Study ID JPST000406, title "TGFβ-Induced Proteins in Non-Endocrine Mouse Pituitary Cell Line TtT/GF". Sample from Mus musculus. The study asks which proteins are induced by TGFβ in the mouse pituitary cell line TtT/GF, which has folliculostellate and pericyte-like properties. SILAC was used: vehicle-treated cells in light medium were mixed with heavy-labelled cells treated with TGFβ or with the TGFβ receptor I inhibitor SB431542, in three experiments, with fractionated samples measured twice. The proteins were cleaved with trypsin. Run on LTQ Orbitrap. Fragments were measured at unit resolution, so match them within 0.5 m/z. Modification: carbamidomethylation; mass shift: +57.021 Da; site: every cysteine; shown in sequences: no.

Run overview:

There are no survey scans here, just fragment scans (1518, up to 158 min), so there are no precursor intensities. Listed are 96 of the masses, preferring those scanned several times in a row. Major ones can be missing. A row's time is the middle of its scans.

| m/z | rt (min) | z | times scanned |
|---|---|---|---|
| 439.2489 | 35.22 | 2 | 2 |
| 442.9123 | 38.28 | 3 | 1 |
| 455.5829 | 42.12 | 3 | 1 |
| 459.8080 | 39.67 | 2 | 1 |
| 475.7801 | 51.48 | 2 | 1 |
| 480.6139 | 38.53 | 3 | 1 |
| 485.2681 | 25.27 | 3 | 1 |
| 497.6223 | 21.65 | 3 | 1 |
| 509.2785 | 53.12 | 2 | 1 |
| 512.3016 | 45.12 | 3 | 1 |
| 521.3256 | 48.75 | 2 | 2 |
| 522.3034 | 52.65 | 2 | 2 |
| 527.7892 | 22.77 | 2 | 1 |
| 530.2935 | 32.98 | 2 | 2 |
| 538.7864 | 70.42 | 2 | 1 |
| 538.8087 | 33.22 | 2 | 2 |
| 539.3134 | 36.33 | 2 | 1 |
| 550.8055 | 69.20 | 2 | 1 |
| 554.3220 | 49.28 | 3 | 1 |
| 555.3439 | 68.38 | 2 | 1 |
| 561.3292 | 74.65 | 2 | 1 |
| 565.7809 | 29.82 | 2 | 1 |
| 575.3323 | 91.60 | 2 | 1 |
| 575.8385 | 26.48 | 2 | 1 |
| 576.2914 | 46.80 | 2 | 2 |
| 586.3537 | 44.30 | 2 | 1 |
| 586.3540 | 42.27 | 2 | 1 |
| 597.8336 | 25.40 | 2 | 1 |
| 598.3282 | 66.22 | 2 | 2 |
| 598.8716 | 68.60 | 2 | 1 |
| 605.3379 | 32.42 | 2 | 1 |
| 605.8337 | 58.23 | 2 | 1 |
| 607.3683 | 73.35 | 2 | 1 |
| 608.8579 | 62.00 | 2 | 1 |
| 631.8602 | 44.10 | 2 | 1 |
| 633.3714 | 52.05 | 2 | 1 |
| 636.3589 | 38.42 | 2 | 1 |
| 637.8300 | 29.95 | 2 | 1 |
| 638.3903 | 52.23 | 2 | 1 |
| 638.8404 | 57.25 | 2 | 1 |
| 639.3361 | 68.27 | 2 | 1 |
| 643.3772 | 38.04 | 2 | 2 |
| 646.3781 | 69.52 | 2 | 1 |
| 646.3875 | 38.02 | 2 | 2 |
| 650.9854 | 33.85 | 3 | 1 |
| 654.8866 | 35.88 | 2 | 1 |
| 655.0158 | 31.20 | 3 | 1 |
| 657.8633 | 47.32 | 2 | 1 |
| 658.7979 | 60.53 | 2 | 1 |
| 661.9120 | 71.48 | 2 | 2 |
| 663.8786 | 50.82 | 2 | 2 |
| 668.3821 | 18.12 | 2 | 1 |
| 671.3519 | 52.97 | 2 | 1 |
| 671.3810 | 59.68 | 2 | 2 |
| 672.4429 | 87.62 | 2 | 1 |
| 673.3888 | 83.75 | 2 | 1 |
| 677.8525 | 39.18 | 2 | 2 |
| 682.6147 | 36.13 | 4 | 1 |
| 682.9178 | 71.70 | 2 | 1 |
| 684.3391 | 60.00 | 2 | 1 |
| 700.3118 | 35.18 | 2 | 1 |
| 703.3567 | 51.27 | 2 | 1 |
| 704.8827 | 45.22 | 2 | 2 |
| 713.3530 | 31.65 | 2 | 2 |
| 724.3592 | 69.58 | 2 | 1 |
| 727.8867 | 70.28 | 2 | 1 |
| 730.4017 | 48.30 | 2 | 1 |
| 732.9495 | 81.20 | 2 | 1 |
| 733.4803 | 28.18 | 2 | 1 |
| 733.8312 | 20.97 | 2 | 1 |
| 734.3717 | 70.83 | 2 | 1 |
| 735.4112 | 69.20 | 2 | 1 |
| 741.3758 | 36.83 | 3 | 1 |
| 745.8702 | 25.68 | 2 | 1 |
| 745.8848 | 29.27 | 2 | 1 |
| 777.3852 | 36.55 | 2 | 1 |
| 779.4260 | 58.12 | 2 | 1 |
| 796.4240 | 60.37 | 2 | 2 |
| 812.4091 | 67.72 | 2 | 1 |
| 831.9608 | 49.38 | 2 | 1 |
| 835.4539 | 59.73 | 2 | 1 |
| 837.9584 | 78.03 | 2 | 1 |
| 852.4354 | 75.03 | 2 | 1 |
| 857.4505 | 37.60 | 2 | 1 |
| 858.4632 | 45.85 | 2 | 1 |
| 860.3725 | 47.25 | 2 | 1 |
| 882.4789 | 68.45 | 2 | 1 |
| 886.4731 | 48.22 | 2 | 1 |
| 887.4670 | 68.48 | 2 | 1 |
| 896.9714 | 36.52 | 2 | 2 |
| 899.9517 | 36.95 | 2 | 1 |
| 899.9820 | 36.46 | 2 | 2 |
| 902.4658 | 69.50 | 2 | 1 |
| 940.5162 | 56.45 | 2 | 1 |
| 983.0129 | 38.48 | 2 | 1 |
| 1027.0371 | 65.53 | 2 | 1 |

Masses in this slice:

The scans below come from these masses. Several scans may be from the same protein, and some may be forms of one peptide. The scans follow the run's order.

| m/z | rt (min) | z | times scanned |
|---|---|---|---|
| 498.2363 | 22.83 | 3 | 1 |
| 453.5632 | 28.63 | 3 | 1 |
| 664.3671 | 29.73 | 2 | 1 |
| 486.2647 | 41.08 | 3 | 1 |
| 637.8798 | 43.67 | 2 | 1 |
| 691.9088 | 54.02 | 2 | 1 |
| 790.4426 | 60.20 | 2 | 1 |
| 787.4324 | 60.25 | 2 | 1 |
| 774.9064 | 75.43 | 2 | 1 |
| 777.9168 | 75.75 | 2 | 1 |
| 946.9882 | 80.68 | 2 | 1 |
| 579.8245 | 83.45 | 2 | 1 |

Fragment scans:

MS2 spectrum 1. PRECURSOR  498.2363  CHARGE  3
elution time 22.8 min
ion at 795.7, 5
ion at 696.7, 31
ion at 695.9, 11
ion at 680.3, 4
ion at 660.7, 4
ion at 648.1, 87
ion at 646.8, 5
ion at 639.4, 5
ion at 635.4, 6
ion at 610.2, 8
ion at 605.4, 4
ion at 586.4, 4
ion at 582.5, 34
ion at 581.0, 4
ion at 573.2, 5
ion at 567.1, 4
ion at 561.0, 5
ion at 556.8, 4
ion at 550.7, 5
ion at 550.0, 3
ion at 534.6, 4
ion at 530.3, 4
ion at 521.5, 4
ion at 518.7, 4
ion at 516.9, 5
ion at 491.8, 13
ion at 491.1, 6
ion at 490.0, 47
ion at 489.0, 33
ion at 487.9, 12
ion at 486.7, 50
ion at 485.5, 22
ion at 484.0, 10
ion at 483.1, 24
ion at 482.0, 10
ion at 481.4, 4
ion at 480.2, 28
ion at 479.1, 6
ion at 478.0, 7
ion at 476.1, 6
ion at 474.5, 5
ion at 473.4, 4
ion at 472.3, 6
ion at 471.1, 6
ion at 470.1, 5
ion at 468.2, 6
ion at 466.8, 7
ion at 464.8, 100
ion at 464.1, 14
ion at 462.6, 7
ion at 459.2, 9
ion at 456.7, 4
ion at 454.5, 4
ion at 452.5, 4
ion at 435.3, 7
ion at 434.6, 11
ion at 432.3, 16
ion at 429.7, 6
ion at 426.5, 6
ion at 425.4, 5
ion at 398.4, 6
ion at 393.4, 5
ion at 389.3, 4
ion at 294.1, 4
Candidate peptides: {"TPMCAHCNQVIR(+6.02)": "99%"}
Interpreted peaks:
| m/z | ion |
|---|---|
| 464.8 | y11+++ |
| 648.1 | y10++ |
| 486.7 | b8++ |
| 490.0 | b4 |
| 582.5 | y9++ |
| 696.7 | y11++ |
| 432.3 | y10+++ |
| 491.1 | b4 isotope |
| 635.4 | y5 |
| 393.4 | y3 |
| 521.5 | y4 |

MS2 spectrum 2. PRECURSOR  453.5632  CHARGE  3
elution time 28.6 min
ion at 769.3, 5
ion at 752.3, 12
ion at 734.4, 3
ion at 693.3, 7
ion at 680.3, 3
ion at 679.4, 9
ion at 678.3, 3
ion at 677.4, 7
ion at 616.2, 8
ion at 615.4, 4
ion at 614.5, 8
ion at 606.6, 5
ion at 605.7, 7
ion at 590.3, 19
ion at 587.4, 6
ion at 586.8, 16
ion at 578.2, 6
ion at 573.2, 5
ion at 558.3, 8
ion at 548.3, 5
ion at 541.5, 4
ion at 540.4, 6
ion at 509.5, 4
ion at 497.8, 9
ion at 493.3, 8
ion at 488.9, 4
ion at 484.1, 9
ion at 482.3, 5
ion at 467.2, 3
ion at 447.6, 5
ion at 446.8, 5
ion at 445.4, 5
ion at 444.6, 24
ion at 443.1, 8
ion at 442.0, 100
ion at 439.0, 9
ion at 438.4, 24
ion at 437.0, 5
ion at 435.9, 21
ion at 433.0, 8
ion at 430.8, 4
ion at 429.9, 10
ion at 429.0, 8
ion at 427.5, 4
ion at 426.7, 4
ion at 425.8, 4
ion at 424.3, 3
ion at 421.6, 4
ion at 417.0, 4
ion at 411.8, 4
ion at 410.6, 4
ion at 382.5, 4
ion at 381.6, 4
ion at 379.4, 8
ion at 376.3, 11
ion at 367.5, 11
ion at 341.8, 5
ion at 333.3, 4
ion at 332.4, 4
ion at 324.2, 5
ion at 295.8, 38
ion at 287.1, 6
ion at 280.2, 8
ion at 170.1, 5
Candidate peptides: {"WCHPTSPNVVR(+6.02)": "99%"}
Interpreted peaks:
| m/z | ion |
|---|---|
| 295.8 | y5++ |
| 438.4 | y8++ |
| 586.8 | y10++ |
| 376.3 | b6-H2O++ |
| 484.1 | b3 |
| 497.8 | y9-H2O++ |
| 379.4 | y3 |
| 493.3 | y4 |
| 280.2 | y2 |
| 677.4 | y6 |
| 769.3 | b6 |
| 678.3 | y6 isotope |

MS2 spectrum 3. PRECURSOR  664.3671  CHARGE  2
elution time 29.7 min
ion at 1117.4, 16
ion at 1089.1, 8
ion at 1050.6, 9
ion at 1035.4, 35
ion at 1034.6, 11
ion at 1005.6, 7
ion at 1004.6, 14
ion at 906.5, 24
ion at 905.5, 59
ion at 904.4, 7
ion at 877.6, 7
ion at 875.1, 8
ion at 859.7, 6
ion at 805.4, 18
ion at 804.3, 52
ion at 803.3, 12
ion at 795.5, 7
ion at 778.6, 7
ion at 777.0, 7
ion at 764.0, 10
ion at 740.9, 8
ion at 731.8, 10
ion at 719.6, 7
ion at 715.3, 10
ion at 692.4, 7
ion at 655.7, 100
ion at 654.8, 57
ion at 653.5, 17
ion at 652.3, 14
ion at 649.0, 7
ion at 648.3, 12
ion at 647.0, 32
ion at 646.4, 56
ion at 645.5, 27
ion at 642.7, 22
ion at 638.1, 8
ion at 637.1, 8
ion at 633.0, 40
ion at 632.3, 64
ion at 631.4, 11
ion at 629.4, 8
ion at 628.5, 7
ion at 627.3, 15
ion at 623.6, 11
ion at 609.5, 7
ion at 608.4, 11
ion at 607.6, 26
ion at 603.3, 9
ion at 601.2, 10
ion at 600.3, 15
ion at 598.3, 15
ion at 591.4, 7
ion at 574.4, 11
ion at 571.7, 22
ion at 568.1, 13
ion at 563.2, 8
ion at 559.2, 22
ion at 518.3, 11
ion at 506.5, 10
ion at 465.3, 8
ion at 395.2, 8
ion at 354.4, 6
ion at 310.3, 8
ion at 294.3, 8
Candidate peptides: {"LPLVTPHTQCR(+6.02)": "99%"}
Interpreted peaks:
| m/z | ion |
|---|---|
| 655.7 | p-H2O++ |
| 905.5 | y7 |
| 804.3 | y6 |
| 906.5 | y7 isotope |
| 559.2 | y9++ |
| 805.4 | y6 isotope |
| 1117.4 | y9 |
| 1004.6 | y8 |
| 603.3 | b6-H2O |
| 395.2 | a4 |
| 1005.6 | y8 isotope |
| 859.7 | b8 |
| 354.4 | y5++ |

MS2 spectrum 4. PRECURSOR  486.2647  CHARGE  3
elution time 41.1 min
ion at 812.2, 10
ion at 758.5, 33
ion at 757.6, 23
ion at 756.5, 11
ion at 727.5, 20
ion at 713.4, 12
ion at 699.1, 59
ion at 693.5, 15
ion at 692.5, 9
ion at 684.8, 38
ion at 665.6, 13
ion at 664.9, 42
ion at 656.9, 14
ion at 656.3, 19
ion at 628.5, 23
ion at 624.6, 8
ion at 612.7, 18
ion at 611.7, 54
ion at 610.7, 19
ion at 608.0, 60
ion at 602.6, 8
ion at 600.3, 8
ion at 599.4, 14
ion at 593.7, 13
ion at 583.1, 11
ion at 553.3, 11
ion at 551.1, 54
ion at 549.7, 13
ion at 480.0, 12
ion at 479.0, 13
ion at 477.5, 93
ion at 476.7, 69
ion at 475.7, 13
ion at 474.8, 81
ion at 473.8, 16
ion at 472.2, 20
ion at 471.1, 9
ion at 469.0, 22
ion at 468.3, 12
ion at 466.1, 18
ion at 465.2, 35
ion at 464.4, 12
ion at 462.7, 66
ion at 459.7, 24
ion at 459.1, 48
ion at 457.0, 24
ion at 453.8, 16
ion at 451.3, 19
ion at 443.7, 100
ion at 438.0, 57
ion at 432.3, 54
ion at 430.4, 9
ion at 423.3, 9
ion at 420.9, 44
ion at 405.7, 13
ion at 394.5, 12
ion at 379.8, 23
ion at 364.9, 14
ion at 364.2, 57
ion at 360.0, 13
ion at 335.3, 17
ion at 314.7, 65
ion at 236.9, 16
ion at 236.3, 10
Candidate peptides: {"AGNNM(+15.99)LLVGVHGPR(+6.02)": "99%"}
Interpreted peaks:
| m/z | ion |
|---|---|
| 443.7 | b9++ or y12+++ |
| 477.5 | y9++ |
| 462.7 | y13+++ |
| 314.7 | y6++ |
| 608.0 | y11++ |
| 364.2 | y7++ |
| 551.1 | y10++ |
| 420.9 | y8++ |
| 664.9 | y12++ |
| 628.5 | y6 |
| 727.5 | y7 |
| 472.2 | y4 |
| 335.3 | y3 |
| 693.5 | y13++ |

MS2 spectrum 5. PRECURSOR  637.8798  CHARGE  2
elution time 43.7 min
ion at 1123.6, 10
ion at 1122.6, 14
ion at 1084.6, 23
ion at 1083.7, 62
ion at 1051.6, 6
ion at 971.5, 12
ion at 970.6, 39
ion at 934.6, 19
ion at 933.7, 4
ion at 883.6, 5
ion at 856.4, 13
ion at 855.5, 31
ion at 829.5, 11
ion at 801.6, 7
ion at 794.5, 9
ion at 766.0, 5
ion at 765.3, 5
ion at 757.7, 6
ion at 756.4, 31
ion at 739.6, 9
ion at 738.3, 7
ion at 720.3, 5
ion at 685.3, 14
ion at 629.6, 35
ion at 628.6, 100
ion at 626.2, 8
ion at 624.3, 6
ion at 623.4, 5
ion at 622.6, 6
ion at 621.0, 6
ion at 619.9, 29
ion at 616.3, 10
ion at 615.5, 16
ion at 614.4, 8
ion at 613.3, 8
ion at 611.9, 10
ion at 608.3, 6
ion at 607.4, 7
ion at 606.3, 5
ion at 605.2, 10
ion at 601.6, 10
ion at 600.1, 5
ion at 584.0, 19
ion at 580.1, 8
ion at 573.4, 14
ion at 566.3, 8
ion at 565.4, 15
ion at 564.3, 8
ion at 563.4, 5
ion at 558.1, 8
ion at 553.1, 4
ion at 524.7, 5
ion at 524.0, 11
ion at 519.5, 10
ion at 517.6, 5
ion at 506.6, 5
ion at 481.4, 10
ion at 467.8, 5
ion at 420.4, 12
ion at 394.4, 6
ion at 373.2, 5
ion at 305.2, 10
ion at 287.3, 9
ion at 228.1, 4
Candidate peptides: {"GK(+6.02)LDVQFSGLAK(+6.02)": "99%"}
Interpreted peaks:
| m/z | ion |
|---|---|
| 628.6 | y6 |
| 1083.7 | y10 |
| 970.6 | y9 |
| 629.6 | y6 isotope |
| 756.4 | y7 |
| 855.5 | y8 |
| 1084.6 | y10 isotope |
| 1122.6 | b11 |
| 856.4 | y8 isotope |
| 971.5 | y9 isotope |
| 420.4 | b4 |
| 481.4 | y5 |
| 519.5 | b5 |
| 305.2 | b3 |
| 1123.6 | b11 isotope |
| 794.5 | b7 |
| 287.3 | b3-H2O |
| 738.3 | y7-H2O |
| 394.4 | y4 |
| 1051.6 | b10 |

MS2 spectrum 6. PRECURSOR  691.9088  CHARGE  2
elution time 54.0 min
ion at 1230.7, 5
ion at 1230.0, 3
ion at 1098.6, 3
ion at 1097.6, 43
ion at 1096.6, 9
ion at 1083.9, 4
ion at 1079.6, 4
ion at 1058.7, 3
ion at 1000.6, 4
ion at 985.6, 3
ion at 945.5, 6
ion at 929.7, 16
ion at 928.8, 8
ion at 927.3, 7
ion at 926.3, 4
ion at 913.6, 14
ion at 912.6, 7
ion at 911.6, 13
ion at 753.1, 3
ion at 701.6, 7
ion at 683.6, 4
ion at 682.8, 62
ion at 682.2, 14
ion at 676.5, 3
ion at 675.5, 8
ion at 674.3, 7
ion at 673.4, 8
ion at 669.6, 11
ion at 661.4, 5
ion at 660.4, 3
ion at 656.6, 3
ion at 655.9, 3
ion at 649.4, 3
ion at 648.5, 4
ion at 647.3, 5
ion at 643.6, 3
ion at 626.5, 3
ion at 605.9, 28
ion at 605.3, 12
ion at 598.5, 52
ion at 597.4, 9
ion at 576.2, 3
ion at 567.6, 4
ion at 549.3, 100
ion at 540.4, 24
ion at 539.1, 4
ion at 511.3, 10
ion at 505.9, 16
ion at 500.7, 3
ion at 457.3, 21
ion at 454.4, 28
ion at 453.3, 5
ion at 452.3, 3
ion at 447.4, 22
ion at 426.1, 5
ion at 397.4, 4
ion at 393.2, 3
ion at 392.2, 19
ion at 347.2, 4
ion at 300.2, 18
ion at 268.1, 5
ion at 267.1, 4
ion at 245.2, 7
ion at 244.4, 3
Candidate peptides: {"ATLPSPDK(+6.02)LPGFK(+6.02)": "99%"}
Interpreted peaks:
| m/z | ion |
|---|---|
| 682.8 | p-H2O++ |
| 1097.6 | y10 |
| 605.9 | y11++ |
| 454.4 | y4 |
| 540.4 | y10-H2O++ |
| 457.3 | y8++ |
| 300.2 | y2 |
| 929.7 | b9 |
| 913.6 | y8 |
| 911.6 | b9-H2O |
| 701.6 | y6 |
| 1230.7 | b12 |
| 268.1 | b3-H2O |
| 1079.6 | y10-H2O |
| 1000.6 | y9 |
| 1083.9 | b11 |
| 656.6 | y12++ |
| 452.3 | b5-H2O |
| 1098.6 | y10 isotope |

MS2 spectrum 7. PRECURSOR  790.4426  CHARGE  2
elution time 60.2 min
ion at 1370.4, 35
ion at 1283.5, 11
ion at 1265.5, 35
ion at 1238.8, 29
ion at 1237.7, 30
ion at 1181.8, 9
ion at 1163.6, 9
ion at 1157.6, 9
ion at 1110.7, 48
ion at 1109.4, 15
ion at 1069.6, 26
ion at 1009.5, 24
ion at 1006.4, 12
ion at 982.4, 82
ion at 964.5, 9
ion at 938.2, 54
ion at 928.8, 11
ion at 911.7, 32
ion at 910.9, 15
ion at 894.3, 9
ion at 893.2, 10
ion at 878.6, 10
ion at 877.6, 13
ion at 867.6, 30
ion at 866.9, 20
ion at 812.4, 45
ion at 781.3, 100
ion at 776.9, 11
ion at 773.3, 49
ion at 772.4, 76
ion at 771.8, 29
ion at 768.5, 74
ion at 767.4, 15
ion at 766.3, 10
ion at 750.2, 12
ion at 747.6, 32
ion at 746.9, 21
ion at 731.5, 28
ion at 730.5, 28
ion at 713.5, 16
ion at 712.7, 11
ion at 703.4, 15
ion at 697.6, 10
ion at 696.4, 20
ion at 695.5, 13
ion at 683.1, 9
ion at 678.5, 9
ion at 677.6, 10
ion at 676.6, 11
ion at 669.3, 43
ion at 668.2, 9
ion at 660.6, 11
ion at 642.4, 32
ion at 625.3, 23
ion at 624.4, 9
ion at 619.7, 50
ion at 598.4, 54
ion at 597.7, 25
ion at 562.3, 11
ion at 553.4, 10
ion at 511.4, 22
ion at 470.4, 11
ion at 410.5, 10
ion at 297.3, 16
Candidate peptides: {"GVNQATAAVVASTISGK(+6.02)": "99%"}
Interpreted peaks:
| m/z | ion |
|---|---|
| 781.3 | p-H2O++ |
| 982.4 | b11 |
| 768.5 | y8 |
| 938.2 | y10 |
| 598.4 | y6 |
| 1110.7 | y12 |
| 812.4 | b9 |
| 669.3 | y7 |
| 911.7 | b10 |
| 642.4 | b7 |
| 867.6 | y9 |
| 1069.6 | b12 |
| 1009.5 | y11 |
| 625.3 | b7-NH3 |
| 511.4 | y5 |
| 696.4 | b8-NH3 |
| 713.5 | b8 |
| 297.3 | y3 |
| 712.7 | y15++ |
| 470.4 | b5 |
| 553.4 | b6-H2O |
| 410.5 | y4 |
| 1163.6 | y13-H2O |
| 624.4 | b7-H2O |
| 964.5 | b11-H2O |
| 1181.8 | y13 |

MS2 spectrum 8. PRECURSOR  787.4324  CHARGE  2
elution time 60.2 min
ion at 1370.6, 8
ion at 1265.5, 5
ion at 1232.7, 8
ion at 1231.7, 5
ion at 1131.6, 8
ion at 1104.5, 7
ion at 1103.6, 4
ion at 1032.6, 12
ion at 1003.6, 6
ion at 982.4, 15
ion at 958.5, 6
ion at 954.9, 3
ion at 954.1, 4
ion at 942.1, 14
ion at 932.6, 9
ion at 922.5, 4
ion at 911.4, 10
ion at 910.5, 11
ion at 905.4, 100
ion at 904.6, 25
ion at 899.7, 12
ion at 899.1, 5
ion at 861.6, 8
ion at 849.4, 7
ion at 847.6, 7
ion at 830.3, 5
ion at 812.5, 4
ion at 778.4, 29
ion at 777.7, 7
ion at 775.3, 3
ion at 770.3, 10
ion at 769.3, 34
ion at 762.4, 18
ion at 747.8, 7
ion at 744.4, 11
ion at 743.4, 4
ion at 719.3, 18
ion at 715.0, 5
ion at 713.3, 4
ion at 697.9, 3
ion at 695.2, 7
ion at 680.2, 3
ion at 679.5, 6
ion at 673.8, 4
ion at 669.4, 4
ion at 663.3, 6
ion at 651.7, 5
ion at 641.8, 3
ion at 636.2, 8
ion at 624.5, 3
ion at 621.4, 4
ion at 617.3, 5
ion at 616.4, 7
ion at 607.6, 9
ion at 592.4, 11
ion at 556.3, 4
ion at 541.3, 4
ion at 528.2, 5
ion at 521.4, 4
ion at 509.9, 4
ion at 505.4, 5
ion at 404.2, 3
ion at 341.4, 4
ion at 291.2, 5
Against scan 7, this peptide measures about 6.02 Da lighter. Shared peaks include that scan's b8, b9 and b11. Shifted by that mass: that scan's y3 to 291.2, y4 to 404.2, y5 to 505.4, y6 to 592.4, y7 to 663.3.
Candidate peptides: {"GVNQATAAVVASTISGK": "99%"}
Interpreted peaks:
| m/z | ion |
|---|---|
| 778.4 | p-H2O++ |
| 762.4 | y8 |
| 982.4 | b11 |
| 592.4 | y6 |
| 744.4 | y8-H2O |
| 932.6 | y10 |
| 861.6 | y9 |
| 1370.6 | b15 |
| 695.2 | b8-H2O |
| 1104.5 | y12 |
| 1003.6 | y11 |
| 663.3 | y7 |
| 1265.5 | b14-H2O |
| 505.4 | y5 |
| 291.2 | y3 |
| 713.3 | b8 |
| 812.5 | b9 |
| 404.2 | y4 |

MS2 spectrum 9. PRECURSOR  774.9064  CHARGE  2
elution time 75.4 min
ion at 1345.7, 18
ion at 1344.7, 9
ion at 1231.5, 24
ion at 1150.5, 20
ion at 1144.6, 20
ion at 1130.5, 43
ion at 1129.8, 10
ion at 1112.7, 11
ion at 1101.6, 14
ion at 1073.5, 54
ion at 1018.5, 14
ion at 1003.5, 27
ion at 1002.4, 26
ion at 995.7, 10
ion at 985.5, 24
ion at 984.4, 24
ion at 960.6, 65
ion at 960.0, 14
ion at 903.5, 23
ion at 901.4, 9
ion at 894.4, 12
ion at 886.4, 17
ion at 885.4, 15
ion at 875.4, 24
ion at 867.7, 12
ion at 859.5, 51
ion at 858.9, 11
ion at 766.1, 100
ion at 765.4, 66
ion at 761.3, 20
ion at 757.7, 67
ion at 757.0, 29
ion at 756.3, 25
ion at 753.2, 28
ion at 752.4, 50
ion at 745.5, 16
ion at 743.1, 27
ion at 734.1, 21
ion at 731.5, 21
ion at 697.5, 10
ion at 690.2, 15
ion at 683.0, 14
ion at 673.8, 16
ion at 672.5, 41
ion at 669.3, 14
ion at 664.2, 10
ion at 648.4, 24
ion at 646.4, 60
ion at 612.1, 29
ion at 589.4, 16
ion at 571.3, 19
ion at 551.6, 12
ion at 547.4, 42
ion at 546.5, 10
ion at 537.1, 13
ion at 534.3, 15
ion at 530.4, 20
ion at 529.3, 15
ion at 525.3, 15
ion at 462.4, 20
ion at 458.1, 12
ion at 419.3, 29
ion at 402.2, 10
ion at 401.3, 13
Candidate peptides: {"GM(+15.99)LSALTNVVQNTGK": "99%"}
Interpreted peaks:
| m/z | ion |
|---|---|
| 766.1 | p-H2O++ |
| 960.6 | y9 |
| 646.4 | y6 |
| 1073.5 | y10 |
| 859.5 | y8 |
| 1130.5 | b11 |
| 547.4 | y5 |
| 419.3 | y4 |
| 1002.4 | b10 |
| 985.5 | b10-NH3 |
| 1231.5 | y12 |
| 903.5 | b9 |
| 530.4 | y5-NH3 |
| 1144.6 | y11 |
| 571.3 | b6-H2O |
| 1345.7 | b13 |
| 745.5 | y7 |
| 589.4 | b6 |
| 885.4 | b9-H2O |
| 690.2 | b7 |
| 529.3 | y5-H2O |
| 401.3 | y4-H2O |
| 458.1 | b5-H2O |
| 1112.7 | b11-H2O |
| 1344.7 | y13 |

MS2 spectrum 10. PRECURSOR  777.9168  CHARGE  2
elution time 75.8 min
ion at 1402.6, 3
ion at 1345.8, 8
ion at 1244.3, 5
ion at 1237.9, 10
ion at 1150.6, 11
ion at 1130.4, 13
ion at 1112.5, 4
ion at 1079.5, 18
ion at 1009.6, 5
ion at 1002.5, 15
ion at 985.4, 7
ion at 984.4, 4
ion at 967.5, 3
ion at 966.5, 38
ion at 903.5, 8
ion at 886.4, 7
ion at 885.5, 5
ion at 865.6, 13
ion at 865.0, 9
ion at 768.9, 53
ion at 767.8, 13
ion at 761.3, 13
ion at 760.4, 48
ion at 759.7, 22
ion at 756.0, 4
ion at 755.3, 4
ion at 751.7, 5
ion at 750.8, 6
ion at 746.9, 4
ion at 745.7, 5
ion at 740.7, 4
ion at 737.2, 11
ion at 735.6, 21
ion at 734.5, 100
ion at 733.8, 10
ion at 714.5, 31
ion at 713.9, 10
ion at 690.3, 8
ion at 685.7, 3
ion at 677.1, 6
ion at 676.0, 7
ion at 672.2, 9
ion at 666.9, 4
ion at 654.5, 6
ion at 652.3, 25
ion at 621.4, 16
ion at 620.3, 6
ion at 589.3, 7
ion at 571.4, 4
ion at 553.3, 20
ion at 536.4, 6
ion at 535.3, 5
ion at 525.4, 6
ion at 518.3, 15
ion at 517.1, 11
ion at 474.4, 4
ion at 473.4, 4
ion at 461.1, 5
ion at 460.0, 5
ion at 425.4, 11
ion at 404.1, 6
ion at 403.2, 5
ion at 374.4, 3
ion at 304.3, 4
Against scan 9, the neutral mass is about 6.02 Da heavier. The peaks in common include that scan's b6, b7, b9, b10, b11 and b13. Moved by the same mass: scan 9's y4 to 425.4, y5 to 553.3, y6 to 652.3, y8 to 865.6, y9 to 966.5.
Candidate peptides: {"GM(+15.99)LSALTNVVQNTGK(+6.02)": "99%"}
Interpreted peaks:
| m/z | ion |
|---|---|
| 768.9 | p-H2O++ |
| 966.5 | y9 |
| 652.3 | y6 |
| 553.3 | y5 |
| 1079.5 | y10 |
| 1002.5 | b10 |
| 1130.4 | b11 |
| 865.6 | y8 |
| 425.4 | y4 |
| 1150.6 | y11 |
| 1237.9 | y12 |
| 672.2 | b7-H2O |
| 1345.8 | b13 |
| 690.3 | b7 |
| 903.5 | b9 |
| 589.3 | b6 |
| 886.4 | b9-NH3 |
| 985.4 | b10-NH3 |
| 676.0 | y13++ |
| 536.4 | y5-NH3 |
| 535.3 | y5-H2O |
| 885.5 | b9-H2O |
| 1112.5 | b11-H2O |
| 984.4 | b10-H2O |
| 571.4 | b6-H2O |
| 967.5 | y9 isotope |
| 1402.6 | b14 |

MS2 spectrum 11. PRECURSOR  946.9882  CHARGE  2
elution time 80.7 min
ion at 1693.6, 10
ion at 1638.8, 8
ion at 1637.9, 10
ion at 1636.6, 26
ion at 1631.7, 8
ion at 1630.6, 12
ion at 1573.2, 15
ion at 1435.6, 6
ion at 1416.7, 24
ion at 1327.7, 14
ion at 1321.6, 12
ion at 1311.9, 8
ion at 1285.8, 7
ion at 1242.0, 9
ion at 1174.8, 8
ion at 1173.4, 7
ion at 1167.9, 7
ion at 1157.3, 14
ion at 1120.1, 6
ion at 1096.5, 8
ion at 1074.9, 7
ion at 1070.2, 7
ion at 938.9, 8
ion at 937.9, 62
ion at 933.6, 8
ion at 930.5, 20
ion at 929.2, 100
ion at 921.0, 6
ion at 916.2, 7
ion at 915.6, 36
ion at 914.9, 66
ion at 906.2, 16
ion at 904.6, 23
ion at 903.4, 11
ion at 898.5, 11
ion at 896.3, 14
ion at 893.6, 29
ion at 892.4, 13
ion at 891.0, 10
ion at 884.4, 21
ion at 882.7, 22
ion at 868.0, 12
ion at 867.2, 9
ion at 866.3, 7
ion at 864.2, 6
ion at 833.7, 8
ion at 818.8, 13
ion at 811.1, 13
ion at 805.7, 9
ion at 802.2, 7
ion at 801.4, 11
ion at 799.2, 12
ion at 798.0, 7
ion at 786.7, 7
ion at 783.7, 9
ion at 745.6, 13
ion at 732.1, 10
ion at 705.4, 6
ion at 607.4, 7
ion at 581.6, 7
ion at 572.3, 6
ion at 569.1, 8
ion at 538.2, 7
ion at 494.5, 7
Candidate peptides: {"AGKPVICATQM(+15.99)LESMIK": "85%"}
Interpreted peaks:
| m/z | ion |
|---|---|
| 937.9 | p-H2O++ |
| 1636.6 | y14 |
| 1327.7 | y11 |
| 818.8 | y14++ |
| 898.5 | b9 |
| 1096.5 | y9 |
| 1173.4 | b11 |
| 538.2 | a6 |
| 607.4 | y5 |

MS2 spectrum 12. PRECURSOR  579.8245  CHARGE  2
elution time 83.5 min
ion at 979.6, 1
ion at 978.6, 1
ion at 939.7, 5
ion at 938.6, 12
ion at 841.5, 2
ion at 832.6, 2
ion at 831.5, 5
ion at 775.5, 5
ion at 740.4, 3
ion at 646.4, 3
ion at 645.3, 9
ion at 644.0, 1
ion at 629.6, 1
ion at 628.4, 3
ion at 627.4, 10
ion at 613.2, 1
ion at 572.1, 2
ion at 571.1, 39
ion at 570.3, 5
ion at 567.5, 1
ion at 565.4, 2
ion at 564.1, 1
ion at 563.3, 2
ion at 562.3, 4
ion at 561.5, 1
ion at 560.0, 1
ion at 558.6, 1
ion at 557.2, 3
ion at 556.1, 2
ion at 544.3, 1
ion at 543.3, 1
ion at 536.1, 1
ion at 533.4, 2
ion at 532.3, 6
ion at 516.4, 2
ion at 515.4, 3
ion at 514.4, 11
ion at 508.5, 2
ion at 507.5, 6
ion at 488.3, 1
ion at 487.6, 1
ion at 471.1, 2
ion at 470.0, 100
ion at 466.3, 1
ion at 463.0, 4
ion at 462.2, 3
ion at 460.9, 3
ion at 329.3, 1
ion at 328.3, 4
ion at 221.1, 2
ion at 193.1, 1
Candidate peptides: {"GYPTLLWFR(+6.02)": "99%"}
Interpreted peaks:
| m/z | ion |
|---|---|
| 470.0 | y7++ |
| 571.1 | p-H2O++ |
| 938.6 | y7 |
| 514.4 | y3 |
| 627.4 | y4 |
| 645.3 | b6 |
| 532.3 | b5 |
| 831.5 | b7 |
| 939.7 | y7 isotope |
| 328.3 | y2 |
| 740.4 | y5 |
| 646.4 | b6 isotope |
| 515.4 | y3 isotope |
| 460.9 | y7-H2O++ |
| 841.5 | y6 |
| 832.6 | b7 isotope |
| 533.4 | b5 isotope |

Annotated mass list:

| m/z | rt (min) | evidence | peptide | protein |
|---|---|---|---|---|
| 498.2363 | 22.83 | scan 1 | TPMCAHCNQVIR(+6.02) | Pdlim5 |
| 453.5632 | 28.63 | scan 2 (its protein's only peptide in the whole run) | WCHPTSPNVVR(+6.02) | Eif2b5 (rests on one peptide) |
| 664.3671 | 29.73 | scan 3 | LPLVTPHTQCR(+6.02) | Psmc1 |
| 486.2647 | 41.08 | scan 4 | AGNNM(+15.99)LLVGVHGPR(+6.02) | Flna |
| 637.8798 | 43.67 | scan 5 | GK(+6.02)LDVQFSGLAK(+6.02) | Flna |
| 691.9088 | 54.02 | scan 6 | ATLPSPDK(+6.02)LPGFK(+6.02) | Uba1 |
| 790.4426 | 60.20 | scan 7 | GVNQATAAVVASTISGK(+6.02) | Hip1 |
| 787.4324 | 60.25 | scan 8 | GVNQATAAVVASTISGK | Hip1 |
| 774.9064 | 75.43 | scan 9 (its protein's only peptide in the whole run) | GM(+15.99)LSALTNVVQNTGK | Fam114a1 (rests on one peptide) |
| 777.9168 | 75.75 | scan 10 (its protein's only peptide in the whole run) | GM(+15.99)LSALTNVVQNTGK(+6.02) | Fam114a1 (rests on one peptide) |
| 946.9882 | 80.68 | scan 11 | AGKPVICATQM(+15.99)LESMIK | Pkm |
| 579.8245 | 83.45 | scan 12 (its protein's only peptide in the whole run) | GYPTLLWFR(+6.02) | Txndc5 (rests on one peptide) |

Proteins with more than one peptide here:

- Scans 4 and 5: 2 peptides of Filamin-A (Flna, Q8BTM8). These scans cover residues 905-916 and 2585-2598 of its 2647 residues.